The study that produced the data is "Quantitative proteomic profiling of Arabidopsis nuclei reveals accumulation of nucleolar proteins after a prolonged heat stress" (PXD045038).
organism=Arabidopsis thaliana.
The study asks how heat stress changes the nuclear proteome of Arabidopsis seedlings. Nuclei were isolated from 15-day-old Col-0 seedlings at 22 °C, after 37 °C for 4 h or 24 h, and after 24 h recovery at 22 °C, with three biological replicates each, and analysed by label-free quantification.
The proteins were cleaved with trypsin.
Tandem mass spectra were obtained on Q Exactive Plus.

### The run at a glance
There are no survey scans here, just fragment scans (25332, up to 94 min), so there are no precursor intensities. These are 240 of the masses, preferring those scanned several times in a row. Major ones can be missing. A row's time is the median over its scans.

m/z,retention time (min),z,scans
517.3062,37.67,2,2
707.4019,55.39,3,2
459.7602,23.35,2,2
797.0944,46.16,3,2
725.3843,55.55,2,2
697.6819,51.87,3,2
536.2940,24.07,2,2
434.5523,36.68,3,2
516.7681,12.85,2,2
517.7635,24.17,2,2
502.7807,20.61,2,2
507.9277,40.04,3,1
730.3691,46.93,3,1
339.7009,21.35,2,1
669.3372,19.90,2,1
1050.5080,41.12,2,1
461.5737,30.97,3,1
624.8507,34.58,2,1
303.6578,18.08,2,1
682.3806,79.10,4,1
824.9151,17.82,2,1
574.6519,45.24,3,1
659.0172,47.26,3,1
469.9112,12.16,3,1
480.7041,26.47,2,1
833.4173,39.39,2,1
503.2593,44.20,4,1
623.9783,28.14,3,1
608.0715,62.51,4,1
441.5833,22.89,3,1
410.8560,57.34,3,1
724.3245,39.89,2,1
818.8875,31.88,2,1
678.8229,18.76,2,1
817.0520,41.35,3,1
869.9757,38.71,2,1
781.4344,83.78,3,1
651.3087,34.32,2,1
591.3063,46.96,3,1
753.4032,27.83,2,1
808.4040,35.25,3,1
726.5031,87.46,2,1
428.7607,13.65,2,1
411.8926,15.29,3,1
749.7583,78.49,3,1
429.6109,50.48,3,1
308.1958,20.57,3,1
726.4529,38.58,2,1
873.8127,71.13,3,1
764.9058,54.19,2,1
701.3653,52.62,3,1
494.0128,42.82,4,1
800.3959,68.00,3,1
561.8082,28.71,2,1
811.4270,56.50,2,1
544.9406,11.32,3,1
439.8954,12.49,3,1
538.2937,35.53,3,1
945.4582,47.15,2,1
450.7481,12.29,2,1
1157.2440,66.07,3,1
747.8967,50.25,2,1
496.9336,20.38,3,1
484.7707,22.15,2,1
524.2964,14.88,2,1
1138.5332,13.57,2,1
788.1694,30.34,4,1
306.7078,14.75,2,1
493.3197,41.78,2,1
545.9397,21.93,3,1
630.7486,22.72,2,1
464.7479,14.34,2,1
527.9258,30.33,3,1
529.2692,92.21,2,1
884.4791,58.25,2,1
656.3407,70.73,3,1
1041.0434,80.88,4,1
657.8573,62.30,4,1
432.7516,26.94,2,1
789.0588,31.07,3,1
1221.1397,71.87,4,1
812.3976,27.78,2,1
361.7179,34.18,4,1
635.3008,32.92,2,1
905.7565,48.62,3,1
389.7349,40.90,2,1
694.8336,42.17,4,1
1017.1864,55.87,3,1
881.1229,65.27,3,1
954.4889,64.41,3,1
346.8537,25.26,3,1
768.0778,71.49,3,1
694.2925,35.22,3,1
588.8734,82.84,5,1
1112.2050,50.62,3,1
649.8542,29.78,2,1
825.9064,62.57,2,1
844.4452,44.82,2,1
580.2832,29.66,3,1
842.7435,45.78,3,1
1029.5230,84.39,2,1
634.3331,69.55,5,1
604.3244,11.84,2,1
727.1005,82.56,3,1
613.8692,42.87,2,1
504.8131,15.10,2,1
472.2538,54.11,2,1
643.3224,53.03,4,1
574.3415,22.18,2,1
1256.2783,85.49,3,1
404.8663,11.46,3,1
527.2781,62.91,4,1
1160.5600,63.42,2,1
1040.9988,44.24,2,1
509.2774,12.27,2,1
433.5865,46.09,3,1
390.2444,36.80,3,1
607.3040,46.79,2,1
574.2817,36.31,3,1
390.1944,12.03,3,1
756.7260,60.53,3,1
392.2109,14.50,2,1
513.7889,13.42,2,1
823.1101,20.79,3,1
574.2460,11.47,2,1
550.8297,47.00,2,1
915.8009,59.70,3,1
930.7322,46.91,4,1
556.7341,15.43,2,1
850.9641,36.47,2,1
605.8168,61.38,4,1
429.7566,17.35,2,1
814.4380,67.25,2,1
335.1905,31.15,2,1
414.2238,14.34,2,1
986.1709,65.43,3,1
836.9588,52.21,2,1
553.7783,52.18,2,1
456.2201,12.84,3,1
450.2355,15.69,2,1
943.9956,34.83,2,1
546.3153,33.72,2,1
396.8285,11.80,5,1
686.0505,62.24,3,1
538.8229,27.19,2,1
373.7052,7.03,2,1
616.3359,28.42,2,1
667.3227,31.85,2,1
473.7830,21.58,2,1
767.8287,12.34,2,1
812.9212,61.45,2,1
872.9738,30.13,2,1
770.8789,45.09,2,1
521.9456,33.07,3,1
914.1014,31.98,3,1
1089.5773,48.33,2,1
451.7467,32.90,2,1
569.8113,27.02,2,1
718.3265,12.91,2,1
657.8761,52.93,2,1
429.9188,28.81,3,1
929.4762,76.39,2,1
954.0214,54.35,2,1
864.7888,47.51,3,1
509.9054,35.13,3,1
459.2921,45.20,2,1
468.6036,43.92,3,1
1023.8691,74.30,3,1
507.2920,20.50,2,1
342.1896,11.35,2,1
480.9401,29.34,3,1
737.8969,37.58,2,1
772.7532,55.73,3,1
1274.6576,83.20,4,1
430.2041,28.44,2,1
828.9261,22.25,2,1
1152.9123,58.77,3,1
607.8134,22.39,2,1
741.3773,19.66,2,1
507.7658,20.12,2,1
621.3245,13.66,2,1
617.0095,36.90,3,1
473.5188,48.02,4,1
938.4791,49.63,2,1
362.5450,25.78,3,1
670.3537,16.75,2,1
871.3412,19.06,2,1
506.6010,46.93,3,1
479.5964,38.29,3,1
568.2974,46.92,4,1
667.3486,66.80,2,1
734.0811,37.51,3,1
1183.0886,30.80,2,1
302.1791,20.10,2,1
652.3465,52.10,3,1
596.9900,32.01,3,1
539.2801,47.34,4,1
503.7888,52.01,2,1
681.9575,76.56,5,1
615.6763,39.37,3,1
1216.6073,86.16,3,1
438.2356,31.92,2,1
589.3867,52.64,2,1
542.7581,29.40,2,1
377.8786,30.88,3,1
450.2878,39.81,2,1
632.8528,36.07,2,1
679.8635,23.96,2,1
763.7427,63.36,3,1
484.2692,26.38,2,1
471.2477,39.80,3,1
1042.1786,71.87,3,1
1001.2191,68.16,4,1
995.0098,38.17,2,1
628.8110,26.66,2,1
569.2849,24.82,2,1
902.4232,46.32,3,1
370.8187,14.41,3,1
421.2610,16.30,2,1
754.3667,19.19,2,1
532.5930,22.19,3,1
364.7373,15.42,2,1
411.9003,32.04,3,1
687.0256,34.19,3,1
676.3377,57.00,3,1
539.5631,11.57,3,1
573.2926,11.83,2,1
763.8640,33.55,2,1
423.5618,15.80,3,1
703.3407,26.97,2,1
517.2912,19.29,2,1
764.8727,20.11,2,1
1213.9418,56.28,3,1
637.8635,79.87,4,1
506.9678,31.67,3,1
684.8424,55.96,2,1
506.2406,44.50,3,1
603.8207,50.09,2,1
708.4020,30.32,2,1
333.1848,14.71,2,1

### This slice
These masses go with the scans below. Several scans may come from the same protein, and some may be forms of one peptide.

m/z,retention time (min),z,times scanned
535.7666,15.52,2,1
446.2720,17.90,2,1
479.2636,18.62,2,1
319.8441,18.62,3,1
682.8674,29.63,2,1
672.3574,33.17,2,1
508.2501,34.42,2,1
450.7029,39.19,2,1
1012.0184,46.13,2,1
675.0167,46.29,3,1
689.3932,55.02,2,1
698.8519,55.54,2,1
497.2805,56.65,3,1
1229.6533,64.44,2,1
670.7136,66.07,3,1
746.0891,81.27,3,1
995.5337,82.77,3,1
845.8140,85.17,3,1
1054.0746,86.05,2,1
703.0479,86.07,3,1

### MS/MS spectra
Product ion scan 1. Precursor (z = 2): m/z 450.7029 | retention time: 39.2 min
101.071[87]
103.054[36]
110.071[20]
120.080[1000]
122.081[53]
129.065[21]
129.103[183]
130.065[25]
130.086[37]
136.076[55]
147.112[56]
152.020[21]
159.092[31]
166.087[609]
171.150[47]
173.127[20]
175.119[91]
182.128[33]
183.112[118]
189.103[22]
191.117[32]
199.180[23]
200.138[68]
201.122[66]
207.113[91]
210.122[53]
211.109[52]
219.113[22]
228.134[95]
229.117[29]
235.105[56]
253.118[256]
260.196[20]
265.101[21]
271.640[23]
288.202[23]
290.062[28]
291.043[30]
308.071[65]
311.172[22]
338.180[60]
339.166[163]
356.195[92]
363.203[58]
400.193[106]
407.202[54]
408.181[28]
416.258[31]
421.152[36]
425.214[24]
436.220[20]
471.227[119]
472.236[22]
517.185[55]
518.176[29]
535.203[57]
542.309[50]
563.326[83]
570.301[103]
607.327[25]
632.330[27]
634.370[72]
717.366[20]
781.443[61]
Peak annotations: no assignments
Match: none found
Several fragments fit a peptide of similar m/z: RGADAVFAFQLR [z=3] - y1 175.12, y2 288.20, b4 400.19, y3 416.26, y4 563.33, b6 570.30, y5 634.37, b7 717.37

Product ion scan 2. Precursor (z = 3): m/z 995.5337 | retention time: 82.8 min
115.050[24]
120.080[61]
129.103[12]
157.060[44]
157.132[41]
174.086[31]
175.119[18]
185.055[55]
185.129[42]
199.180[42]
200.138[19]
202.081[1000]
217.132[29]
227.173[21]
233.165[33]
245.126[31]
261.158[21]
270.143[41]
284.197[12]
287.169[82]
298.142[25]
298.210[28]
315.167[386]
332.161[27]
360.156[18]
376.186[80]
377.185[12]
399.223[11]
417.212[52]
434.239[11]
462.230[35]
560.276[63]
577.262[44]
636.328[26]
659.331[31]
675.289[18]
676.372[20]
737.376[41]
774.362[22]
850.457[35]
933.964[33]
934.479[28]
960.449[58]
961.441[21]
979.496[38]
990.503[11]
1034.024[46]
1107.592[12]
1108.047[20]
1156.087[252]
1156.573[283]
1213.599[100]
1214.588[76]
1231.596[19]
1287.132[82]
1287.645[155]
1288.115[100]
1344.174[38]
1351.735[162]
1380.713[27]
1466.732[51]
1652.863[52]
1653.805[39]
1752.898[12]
Peak annotations: no assignments
Match: not identified

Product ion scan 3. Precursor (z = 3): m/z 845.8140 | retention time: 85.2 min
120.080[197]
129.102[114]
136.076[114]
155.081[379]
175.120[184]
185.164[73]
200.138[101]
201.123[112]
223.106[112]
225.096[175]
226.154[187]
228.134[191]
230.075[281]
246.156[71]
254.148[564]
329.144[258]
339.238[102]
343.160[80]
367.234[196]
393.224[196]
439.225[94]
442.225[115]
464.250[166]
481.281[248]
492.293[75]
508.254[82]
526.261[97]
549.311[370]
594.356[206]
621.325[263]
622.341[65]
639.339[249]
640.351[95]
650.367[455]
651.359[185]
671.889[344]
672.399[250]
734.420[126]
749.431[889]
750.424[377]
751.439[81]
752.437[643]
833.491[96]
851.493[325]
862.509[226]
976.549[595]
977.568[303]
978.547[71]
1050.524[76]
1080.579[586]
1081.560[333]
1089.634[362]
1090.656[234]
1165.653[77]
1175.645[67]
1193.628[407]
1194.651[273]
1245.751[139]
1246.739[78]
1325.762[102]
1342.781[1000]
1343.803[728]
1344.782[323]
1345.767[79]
Peak annotations:
1342.78	y13
749.43	y7
752.44	b7
976.55	y9
1080.58	b10
254.15	internal PGV
650.37	y6
155.08	internal PG
549.31	y5
1089.63	y10
671.89	y13++
851.49	b8
230.08	internal ND
621.33	b6-H2O
329.14	internal VND
639.34	b6
862.51	y8
594.36	internal PGVLNI
120.08	immonium F
393.22	y3
367.23	internal IPGV
228.13	internal LN
175.12	y1
225.10	b2
1245.75	y12
734.42	b7-H2O
201.12	internal LS
1325.76	y13-NH3
200.14	internal LN-CO
526.26	b5
833.49	b8-H2O
439.23	b4
508.25	b5-H2O
343.16	internal NDI
492.29	y4
246.16	y2
1175.65	b11-H2O
Match: SHTLSLLVNDIPGVLNIVTGVFAR
Certainty: 99%

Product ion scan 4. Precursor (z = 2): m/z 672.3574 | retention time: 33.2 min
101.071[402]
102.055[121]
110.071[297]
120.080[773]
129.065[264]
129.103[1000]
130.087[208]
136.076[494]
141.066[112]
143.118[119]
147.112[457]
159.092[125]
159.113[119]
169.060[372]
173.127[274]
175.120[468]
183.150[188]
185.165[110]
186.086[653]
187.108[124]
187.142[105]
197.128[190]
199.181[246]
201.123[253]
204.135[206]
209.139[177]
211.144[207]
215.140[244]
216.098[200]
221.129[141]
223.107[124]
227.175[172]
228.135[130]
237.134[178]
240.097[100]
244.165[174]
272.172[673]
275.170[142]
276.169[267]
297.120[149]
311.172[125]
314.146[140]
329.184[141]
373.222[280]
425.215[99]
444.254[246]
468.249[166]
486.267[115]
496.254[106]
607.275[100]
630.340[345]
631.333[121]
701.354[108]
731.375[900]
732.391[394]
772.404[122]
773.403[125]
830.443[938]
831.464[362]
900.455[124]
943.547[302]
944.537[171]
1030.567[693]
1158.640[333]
Peak annotations:
830.44	y7
731.38	y6
1030.57	y9
272.17	y2
186.09	b2
175.12	y1
101.07	immonium Q
169.06	b2-NH3
630.34	y5
1158.64	y10
943.55	y8
373.22	y3
444.25	y4
297.12	b3-NH3
329.18	internal QSL
314.15	b3
159.09	immonium W
311.17	internal QSL-H2O
900.46	b8
496.25	b5-H2O
Match: GQQSLVTWATPR
Certainty: 99%

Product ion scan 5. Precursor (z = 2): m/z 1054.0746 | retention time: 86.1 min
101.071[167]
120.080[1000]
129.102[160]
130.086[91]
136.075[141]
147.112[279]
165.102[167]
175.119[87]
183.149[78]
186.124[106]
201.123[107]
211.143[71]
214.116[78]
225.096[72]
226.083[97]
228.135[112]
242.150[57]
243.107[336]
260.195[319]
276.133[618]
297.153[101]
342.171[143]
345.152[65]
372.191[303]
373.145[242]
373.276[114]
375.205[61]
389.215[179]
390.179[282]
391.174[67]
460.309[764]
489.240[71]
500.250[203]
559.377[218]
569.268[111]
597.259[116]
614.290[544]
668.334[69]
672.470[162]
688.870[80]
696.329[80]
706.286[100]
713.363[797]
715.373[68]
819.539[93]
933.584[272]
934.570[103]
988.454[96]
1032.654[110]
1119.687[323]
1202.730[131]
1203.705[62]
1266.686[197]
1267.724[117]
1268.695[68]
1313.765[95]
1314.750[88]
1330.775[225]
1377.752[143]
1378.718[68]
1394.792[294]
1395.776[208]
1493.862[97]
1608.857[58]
Peak annotations:
120.08	immonium F
713.36	b6
460.31	y4
276.13	internal FQ
614.29	b5
243.11	internal QN
1119.69	y10
260.20	y2
372.19	b3
1394.79	y12
390.18	internal FQN
147.11	y1
933.58	y8
1330.78	y12-CH4SO
559.38	y5
500.25	b4
101.07	immonium Q
672.47	y6
129.10	y1-H2O
1377.75	y12-NH3
597.26	b5-NH3
373.28	y3
228.14	internal VQ
1032.65	y9
201.12	internal SL
186.12	internal NV-CO
1493.86	y13
988.45	b8
819.54	y7
130.09	y1-NH3
696.33	b6-NH3
214.12	internal NV
375.21	internal NFL
Match: (pyro)-QLFQNVQM(ox)SVNFLVSLLK
Certainty: 70%
Alternatives: (pyro)-QIFQNVQM(ox)SVNFLVSLLK 25%
Leucine and isoleucine cannot be told apart here.

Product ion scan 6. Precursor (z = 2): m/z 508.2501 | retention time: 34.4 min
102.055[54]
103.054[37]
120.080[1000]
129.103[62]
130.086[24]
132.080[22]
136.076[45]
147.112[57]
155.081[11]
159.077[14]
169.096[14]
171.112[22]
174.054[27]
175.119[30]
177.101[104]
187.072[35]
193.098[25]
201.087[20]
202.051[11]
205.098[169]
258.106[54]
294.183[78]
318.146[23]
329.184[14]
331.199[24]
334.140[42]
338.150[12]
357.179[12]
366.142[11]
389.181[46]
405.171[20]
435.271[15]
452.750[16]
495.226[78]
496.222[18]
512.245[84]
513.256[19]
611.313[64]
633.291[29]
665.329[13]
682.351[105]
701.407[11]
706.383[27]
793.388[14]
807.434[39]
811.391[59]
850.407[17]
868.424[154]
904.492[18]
Peak annotations:
120.08	immonium F
205.10	b2
868.42	y7
682.35	y5
177.10	a2
129.10	y1-H2O
811.39	y6
147.11	y1
102.06	immonium E
334.14	b3
187.07	internal GE
130.09	y1-NH3
850.41	y7-H2O
159.08	internal GE-CO
793.39	y6-H2O
665.33	y5-NH3
Match: FGEFMEKK
Certainty: 95%

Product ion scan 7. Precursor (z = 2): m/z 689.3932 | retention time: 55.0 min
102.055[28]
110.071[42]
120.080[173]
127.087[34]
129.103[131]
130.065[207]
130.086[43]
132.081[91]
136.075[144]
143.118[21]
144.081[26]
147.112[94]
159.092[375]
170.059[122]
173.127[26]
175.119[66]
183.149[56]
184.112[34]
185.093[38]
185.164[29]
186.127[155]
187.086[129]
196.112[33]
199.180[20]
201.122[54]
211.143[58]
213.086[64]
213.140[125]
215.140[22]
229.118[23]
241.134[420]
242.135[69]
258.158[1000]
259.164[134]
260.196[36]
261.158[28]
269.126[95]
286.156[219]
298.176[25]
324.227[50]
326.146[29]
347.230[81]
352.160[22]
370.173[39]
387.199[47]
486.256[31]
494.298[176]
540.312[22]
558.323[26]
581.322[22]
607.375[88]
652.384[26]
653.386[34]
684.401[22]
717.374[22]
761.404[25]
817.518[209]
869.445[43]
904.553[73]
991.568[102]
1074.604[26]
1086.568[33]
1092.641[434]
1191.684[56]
Peak annotations:
258.16	a2
1092.64	y10
159.09	immonium W
286.16	b2
817.52	y7
494.30	y4
120.08	immonium F
129.10	y1-H2O
991.57	y9
147.11	y1
607.38	y5
347.23	y3
904.55	y8
211.14	internal PI
183.15	internal PI-CO
1191.68	y11
201.12	internal VT
324.23	internal PII
387.20	b3
130.09	y1-NH3
185.09	internal SP
260.20	y2
261.16	internal IF
173.13	internal VT-CO
1074.60	y10-H2O
298.18	internal SPI
Match: WVTSSPIIFSLK
Certainty: 99%

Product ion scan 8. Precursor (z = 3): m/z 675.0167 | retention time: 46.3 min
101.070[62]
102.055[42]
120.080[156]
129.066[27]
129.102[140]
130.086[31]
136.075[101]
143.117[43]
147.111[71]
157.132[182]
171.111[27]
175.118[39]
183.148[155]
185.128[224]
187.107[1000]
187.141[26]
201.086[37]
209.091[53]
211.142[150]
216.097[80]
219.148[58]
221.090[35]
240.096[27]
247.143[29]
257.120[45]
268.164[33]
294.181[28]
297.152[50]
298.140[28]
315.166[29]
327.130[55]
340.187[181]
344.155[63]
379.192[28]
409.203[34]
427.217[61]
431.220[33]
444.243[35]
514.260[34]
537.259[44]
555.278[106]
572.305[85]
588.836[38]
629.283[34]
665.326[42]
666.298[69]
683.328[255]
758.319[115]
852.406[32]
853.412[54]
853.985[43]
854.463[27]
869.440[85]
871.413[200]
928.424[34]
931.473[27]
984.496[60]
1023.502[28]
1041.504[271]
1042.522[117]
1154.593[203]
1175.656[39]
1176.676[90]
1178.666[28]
Peak annotations:
187.11	y2
1041.50	b11
1154.59	b12
871.41	b9
340.19	internal PLE
758.32	b8
555.28	internal PLESQ
869.44	y8
344.16	internal SQQ
101.07	immonium Q
427.22	internal PLES
984.50	b10
853.41	b9-H2O
102.06	immonium E
629.28	b7
514.26	b6
268.16	internal GLP
852.41	y8-NH3
315.17	y3
1023.50	b11-H2O
298.14	y3-NH3
Match: KAEAGGDELLGLPLESQQPA
Certainty: 90%

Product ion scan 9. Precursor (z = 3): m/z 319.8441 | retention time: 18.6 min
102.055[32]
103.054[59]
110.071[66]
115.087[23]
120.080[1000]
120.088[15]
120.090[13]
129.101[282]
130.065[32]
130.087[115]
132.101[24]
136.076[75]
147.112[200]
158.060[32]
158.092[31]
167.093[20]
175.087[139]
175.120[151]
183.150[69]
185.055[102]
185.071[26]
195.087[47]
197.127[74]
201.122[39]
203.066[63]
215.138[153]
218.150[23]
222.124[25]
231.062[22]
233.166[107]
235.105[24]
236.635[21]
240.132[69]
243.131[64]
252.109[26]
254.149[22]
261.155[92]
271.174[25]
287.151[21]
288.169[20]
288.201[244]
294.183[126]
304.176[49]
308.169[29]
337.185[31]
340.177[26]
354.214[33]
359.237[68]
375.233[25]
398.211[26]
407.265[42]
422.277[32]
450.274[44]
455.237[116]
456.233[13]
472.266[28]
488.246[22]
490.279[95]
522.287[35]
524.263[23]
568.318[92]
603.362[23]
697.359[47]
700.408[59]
Peak annotations:
120.08	immonium F
129.10	y1-H2O
147.11	y1
455.24	y4
130.09	y1-NH3
233.17	a2
261.16	b2
568.32	y5
110.07	immonium H
697.36	b6
102.06	immonium E
308.17	internal LGH
398.21	y3
340.18	b6-H2O++
Match: FLELGHNK
Certainty: 99%

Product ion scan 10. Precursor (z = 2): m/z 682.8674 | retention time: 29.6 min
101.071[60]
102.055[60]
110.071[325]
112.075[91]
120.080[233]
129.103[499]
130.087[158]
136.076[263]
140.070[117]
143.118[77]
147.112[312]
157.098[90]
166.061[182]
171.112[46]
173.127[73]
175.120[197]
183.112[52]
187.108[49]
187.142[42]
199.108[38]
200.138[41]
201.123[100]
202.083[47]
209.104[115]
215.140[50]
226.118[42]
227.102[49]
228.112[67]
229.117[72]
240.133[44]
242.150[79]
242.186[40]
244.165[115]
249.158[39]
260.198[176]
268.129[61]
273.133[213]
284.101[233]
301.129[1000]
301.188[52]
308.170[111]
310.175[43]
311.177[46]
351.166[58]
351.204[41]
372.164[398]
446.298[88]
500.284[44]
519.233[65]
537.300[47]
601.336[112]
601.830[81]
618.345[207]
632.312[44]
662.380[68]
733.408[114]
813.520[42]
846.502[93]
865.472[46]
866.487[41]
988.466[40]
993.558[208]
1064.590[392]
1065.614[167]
Peak annotations:
301.13	b2
129.10	y1-H2O
372.16	b3
1064.59	y10
110.07	immonium H
147.11	y1
136.08	immonium Y
120.08	immonium F
273.13	a2
993.56	y9
260.20	y2
130.09	y1-NH3
209.10	internal HA
733.41	y7
601.34	y11++
846.50	y8
446.30	y4
662.38	y6
519.23	b4
102.06	immonium E
187.11	internal SV
632.31	b5
242.19	y2-H2O
988.47	b9-H2O
Match: YHAFLASESVIK
Certainty: 99%

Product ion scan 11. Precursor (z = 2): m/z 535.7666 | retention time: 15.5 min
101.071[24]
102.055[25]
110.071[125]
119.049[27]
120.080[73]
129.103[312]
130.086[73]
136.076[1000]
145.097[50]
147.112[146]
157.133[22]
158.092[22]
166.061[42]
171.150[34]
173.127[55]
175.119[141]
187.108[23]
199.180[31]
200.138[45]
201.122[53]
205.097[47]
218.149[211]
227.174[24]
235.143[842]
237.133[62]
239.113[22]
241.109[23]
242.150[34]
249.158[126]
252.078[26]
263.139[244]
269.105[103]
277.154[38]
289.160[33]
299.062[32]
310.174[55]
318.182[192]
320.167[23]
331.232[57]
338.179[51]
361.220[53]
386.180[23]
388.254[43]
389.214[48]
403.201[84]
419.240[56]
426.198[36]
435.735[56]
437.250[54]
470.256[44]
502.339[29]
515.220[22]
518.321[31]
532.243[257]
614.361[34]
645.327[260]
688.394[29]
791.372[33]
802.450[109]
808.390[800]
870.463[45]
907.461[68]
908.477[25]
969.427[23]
Peak annotations:
136.08	immonium Y
235.14	a2
808.39	y6
645.33	y5
532.24	y4
263.14	b2
175.12	y1
249.16	internal YI-CO
403.20	y3
907.46	y7
277.15	internal YI
426.20	b3
791.37	y6-NH3
289.16	y2
102.06	immonium E
386.18	y3-NH3
158.09	y1-NH3
515.22	y4-NH3
Match: YVYIENNR
Certainty: 99%

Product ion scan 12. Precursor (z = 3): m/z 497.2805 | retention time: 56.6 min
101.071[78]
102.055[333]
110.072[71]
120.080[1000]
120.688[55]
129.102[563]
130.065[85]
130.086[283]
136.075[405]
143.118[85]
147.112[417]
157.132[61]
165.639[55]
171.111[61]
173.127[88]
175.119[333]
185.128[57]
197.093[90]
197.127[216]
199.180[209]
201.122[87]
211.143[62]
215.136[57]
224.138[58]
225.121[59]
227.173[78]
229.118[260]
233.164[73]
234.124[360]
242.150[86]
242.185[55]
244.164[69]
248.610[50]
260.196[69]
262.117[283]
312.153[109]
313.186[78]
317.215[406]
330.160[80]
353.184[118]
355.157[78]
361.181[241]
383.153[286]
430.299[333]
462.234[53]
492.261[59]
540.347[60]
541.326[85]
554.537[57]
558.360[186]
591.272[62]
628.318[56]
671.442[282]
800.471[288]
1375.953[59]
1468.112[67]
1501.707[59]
Peak annotations:
120.08	immonium F
129.10	y1-H2O
147.11	y1
317.22	y3
234.12	a2
102.06	immonium E
430.30	y4
262.12	b2
130.09	y1-NH3
671.44	y6
229.12	internal VE
361.18	b3
558.36	y5
173.13	internal TV-CO
201.12	internal TV
242.15	internal LQ
541.33	y5-NH3
143.12	internal IG-CO
101.07	immonium Q
260.20	y2
591.27	b5
171.11	internal IG
242.19	y2-H2O
Match: NFVETVELQIGLK
Certainty: 99%

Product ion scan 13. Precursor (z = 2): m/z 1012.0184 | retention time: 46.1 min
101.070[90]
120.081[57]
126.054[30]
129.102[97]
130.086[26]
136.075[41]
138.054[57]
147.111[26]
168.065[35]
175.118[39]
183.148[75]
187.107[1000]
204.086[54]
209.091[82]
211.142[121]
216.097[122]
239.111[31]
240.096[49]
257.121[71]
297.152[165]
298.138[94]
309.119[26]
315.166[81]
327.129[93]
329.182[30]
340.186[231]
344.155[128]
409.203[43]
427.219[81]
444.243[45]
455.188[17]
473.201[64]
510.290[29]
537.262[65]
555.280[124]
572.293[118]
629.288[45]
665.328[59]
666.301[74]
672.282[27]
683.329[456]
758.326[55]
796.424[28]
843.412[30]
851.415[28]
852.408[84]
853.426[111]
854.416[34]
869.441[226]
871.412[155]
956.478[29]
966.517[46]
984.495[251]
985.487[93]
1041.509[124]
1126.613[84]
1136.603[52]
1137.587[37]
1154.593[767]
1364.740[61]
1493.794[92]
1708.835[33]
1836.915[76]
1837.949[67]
Same neutral mass as scan 8, at another charge and at about the same time. The peaks in common include that scan's b8, b9, b10, b11, b12, y2, y3 and y8.
Peak annotations:
187.11	y2
1154.59	b12
984.50	b10
340.19	internal PLE
869.44	y8
871.41	b9
344.16	internal SQQ
1041.51	b11
555.28	internal PLESQ
216.10	internal SQ
211.14	internal LP
298.14	y3-NH3
1493.79	b15
101.07	immonium Q
1126.61	a12
852.41	y8-NH3
427.22	internal PLES
315.17	y3
1836.92	b18
183.15	internal LP-CO
473.20	internal ESQQ
1364.74	b14
758.33	b8
1136.60	b12-H2O
629.29	b7
1137.59	b12-NH3
329.18	b3
851.42	y8-H2O
Match: KAEAGGDELLGLPLESQQPA
Certainty: 99%

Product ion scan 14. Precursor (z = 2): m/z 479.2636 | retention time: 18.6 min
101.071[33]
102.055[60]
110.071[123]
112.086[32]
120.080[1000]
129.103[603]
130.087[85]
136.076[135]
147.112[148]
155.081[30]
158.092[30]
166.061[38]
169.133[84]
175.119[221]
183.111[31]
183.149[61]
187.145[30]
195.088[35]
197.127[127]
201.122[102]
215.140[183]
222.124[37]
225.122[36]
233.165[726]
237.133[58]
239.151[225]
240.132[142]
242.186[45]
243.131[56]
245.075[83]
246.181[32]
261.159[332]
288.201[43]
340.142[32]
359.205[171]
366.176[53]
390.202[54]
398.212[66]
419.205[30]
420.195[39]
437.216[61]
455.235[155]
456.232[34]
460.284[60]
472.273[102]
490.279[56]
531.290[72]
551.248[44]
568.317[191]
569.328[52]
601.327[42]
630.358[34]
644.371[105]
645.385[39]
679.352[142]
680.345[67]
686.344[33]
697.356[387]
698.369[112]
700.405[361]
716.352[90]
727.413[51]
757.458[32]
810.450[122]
The same neutral mass as scan 9, at another charge and at about the same time. Shared peaks include that scan's b2, b6, y1, y3, y4 and y5.
Peak annotations:
120.08	immonium F
233.17	a2
129.10	y1-H2O
697.36	b6
261.16	b2
568.32	y5
215.14	internal LE-CO
455.24	y4
147.11	y1
679.35	b6-H2O
110.07	immonium H
810.45	y7
130.09	y1-NH3
398.21	y3
102.06	immonium E
243.13	internal LE
390.20	b3
225.12	internal LE-H2O
195.09	internal GH
Match: FLELGHNK
Certainty: 99%

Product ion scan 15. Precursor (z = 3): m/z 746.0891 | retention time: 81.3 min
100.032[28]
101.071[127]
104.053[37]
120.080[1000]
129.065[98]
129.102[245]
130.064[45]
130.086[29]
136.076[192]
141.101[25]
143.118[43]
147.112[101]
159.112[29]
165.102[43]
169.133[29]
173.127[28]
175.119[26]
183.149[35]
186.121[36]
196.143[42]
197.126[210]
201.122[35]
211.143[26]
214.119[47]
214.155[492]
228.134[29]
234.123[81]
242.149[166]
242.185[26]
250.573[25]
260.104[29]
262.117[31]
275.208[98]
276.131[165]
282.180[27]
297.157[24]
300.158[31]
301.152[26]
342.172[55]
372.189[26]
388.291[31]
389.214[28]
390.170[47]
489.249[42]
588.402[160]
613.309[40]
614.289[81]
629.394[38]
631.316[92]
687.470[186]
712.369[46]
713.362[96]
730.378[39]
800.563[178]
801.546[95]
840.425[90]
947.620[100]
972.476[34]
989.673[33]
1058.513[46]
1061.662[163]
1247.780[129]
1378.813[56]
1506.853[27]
Peak annotations:
120.08	immonium F
214.16	a2
129.10	y1-H2O
687.47	y6
800.56	y7
242.15	b2
276.13	internal FQ
1061.66	y9
588.40	y5
1247.78	y11
101.07	a1
147.11	y1
947.62	y8
275.21	y2
713.36	b6-NH3
631.32	b5
840.43	b7-H2O
614.29	b5-NH3
234.12	internal NF-CO
1378.81	y12
342.17	internal QNV
214.12	internal NV
1058.51	b9-H2O
712.37	b6-H2O
613.31	b5-H2O
730.38	b6
104.05	immonium M
186.12	internal NV-CO
201.12	internal SL
972.48	b8-NH3
388.29	y3
262.12	internal NF
228.13	internal VQ
260.10	internal QM
130.09	y1-NH3
173.13	internal SL-CO
389.21	b3
1506.85	y13
372.19	b3-NH3
242.19	internal LK
Match: QLFQNVQMSVNFLVSLLKK
Certainty: 70%
Alternatives: QIFQNVQMSVNFLVSLLKK 25%
Leucine and isoleucine cannot be told apart here.

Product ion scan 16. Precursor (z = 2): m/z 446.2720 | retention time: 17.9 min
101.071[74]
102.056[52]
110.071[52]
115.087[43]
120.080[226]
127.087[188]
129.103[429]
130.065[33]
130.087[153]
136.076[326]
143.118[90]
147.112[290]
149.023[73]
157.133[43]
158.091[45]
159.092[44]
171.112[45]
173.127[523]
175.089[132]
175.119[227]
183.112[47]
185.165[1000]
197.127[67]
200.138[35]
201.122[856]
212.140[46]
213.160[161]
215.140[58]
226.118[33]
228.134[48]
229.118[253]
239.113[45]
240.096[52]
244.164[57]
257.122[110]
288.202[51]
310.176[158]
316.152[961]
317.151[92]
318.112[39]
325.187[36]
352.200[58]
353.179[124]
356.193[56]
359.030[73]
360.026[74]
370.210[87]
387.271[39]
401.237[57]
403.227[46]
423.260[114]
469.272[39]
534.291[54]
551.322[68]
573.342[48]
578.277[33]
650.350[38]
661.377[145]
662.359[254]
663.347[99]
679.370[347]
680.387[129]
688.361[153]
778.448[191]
Peak annotations:
185.17	a2
129.10	y1-H2O
679.37	y5
136.08	immonium Y
147.11	y1
662.36	y5-NH3
778.45	y6
213.16	b2
310.18	y2
130.09	y1-NH3
423.26	y3
370.21	internal QQL
101.07	immonium Q
551.32	y4
356.19	internal VQQ
534.29	y4-NH3
469.27	b4
Match: LVQQLYK
Certainty: 99%

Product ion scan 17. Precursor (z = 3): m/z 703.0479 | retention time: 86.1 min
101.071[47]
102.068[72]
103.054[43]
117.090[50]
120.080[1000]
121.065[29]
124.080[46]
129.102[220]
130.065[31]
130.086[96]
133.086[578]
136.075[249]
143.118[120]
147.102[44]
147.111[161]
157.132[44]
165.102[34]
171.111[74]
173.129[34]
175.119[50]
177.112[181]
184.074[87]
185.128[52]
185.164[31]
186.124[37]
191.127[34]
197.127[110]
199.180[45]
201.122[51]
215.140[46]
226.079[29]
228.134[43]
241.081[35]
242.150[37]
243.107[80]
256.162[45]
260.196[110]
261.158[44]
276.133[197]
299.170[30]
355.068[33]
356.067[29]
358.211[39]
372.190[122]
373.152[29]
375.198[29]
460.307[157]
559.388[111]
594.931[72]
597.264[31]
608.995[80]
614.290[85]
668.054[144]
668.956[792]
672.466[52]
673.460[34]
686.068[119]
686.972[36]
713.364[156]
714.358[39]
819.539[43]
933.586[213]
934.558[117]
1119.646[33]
Peak annotations:
120.08	immonium F
129.10	y1-H2O
933.59	y8
147.11	y1
460.31	y4
713.36	b6
372.19	b3
559.39	y5
197.13	a2
260.20	y2
130.09	y1-NH3
614.29	b5
672.47	y6
101.07	immonium Q
819.54	y7
597.26	b5-NH3
Match: (pyro)-QLFQNVQM(ox)SVNFLVSLLK
Certainty: 70%
Alternatives: (pyro)-QIFQNVQM(ox)SVNFLVSLLK 25%
Leucine and isoleucine cannot be told apart here.

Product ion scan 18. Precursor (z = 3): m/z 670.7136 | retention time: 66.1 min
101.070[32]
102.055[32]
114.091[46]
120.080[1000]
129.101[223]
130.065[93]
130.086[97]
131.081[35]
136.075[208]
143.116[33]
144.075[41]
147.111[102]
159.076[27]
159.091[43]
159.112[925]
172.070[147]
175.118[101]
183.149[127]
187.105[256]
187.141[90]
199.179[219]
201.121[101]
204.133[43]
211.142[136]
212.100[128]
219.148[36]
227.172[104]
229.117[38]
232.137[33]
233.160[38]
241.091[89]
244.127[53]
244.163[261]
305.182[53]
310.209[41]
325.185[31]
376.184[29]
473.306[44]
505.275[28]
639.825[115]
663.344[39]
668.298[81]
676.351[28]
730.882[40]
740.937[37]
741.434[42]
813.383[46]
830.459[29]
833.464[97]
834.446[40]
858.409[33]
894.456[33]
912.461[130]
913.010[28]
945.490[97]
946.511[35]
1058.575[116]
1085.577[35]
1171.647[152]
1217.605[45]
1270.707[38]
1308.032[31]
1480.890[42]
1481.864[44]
Peak annotations:
159.11	a2
187.11	b2
1171.65	y10
1058.58	y9
175.12	y1
833.46	b16++
945.49	y8
244.13	b3
473.31	y4
741.43	y13++ iso1
1480.89	y13
310.21	internal PLV
1270.71	y11
740.94	y13++
232.14	y2
102.06	immonium E
325.19	internal NPL
830.46	y7
Match: SVGTANPLVLIDEIDKLGR
Certainty: 99%

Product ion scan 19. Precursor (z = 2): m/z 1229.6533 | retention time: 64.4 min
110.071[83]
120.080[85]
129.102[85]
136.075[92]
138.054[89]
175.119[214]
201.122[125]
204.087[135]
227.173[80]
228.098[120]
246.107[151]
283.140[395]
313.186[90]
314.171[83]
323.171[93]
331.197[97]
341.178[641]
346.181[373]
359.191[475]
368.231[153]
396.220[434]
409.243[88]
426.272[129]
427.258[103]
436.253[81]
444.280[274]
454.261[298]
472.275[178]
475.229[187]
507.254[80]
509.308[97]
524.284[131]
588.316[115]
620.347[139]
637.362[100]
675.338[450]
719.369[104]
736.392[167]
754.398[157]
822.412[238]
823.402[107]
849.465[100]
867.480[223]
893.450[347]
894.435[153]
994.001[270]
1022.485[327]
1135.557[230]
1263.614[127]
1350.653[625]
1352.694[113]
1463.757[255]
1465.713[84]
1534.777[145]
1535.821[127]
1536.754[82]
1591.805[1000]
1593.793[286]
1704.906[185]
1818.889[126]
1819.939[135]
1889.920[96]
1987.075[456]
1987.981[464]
Peak annotations:
1591.81	y15
341.18	b4-H2O
1350.65	y12
359.19	b4
675.34	y6
396.22	internal LPAN
283.14	internal PAN
346.18	y3
893.45	y8
1022.49	y9
454.26	b5-H2O
444.28	a5
994.00	y19++
1463.76	y13
822.41	y7
1135.56	y10
867.48	b9
175.12	y1
475.23	y4
1704.91	y16
472.28	b5
736.39	b8-H2O
754.40	b8
246.11	internal SGT
1534.78	y14
524.28	internal PANIGA
1263.61	y11
201.12	b2
228.10	internal SGT-H2O
588.32	y5
331.20	a4
120.08	immonium F
314.17	internal LEA
Match: LSGTLPANIGALSQLEAFSLEGNR
Certainty: 99%

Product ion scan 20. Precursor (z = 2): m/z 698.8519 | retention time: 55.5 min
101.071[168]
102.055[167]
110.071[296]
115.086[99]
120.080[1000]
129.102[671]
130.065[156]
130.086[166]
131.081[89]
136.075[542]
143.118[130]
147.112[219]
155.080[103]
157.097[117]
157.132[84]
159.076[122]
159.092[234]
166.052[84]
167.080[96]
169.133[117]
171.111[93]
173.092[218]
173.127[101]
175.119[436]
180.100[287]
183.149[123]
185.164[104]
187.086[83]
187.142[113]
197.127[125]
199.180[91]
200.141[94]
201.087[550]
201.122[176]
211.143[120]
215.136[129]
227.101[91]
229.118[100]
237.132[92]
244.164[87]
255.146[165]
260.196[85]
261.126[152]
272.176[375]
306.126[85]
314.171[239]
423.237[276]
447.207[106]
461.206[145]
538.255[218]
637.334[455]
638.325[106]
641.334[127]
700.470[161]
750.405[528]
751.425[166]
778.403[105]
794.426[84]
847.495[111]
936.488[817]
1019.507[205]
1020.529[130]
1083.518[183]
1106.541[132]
Peak annotations:
120.08	immonium F
936.49	y7
201.09	b2
750.41	y6
637.33	y5
175.12	y1
423.24	y3
314.17	b3
159.09	immonium W
173.09	a2
538.26	y4
1083.52	y8
102.06	immonium E
261.13	internal IM(ox)
461.21	b4
447.21	internal IM(ox)W
Match: AEIM(ox)WLVDTFR
Certainty: 99%

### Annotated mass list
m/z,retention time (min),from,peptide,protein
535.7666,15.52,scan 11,YVYIENNR,Leucine-rich repeat (LRR) family protein (A0A1P8AWX3)
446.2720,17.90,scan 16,LVQQLYK,AHASS1
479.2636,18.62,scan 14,FLELGHNK,Leucine-rich repeat (LRR) family protein (A0A1P8AWX3)
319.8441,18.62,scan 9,FLELGHNK,Leucine-rich repeat (LRR) family protein (A0A1P8AWX3)
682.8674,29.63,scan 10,YHAFLASESVIK,RPL10AB (or a close relative)
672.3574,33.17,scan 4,GQQSLVTWATPR,PTI11 (or a close relative)
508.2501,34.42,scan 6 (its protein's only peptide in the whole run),FGEFMEKK,"Zeaxanthin epoxidase, chloroplastic (A0A7G2FQ88) (rests on one peptide)"
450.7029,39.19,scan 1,not assigned,-
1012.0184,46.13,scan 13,KAEAGGDELLGLPLESQQPA,RPS17
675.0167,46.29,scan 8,KAEAGGDELLGLPLESQQPA,RPS17
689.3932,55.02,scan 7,WVTSSPIIFSLK,Leucine-rich repeat (LRR) family protein (A0A1P8AWX3)
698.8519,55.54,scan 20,AEIM(ox)WLVDTFR,AHASS1
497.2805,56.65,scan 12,NFVETVELQIGLK,RPL10AB
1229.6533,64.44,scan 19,LSGTLPANIGALSQLEAFSLEGNR,Leucine-rich repeat (LRR) family protein (A0A1P8AWX3)
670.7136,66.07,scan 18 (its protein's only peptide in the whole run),SVGTANPLVLIDEIDKLGR,LON1 (rests on one peptide)
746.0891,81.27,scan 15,QLFQNVQMSVNFLVSLLKK (I or L uncertain),RPL10AB (or a close relative)
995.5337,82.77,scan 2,not assigned,-
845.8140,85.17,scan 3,SHTLSLLVNDIPGVLNIVTGVFAR,AHASS1
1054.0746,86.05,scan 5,(pyro)-QLFQNVQM(ox)SVNFLVSLLK (I or L uncertain),RPL10AB (or a close relative)
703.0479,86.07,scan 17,(pyro)-QLFQNVQM(ox)SVNFLVSLLK (I or L uncertain),RPL10AB (or a close relative)

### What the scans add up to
- Scans 3, 16 and 20: 3 peptides of Acetolactate synthase small subunit 1, chloroplastic (AHASS1, Q93YZ7). These scans cover residues 181-191, 319-342 and 377-383 of its 491 residues.
- Scans 5, 10, 12, 15 and 17: 4 peptides of Large ribosomal subunit protein uL1y (RPL10AB, P59230). These scans cover residues 26-38, 106-117 and 177-195 of its 216 residues. 3 of the peptides could also come from a close relative.
- Scans 7, 9, 11, 14 and 19: 4 peptides of Leucine-rich repeat (LRR) family protein (At1g33590, A0A1P8AWX3). These scans cover residues 167-198, 288-295 and 374-385 of its 514 residues.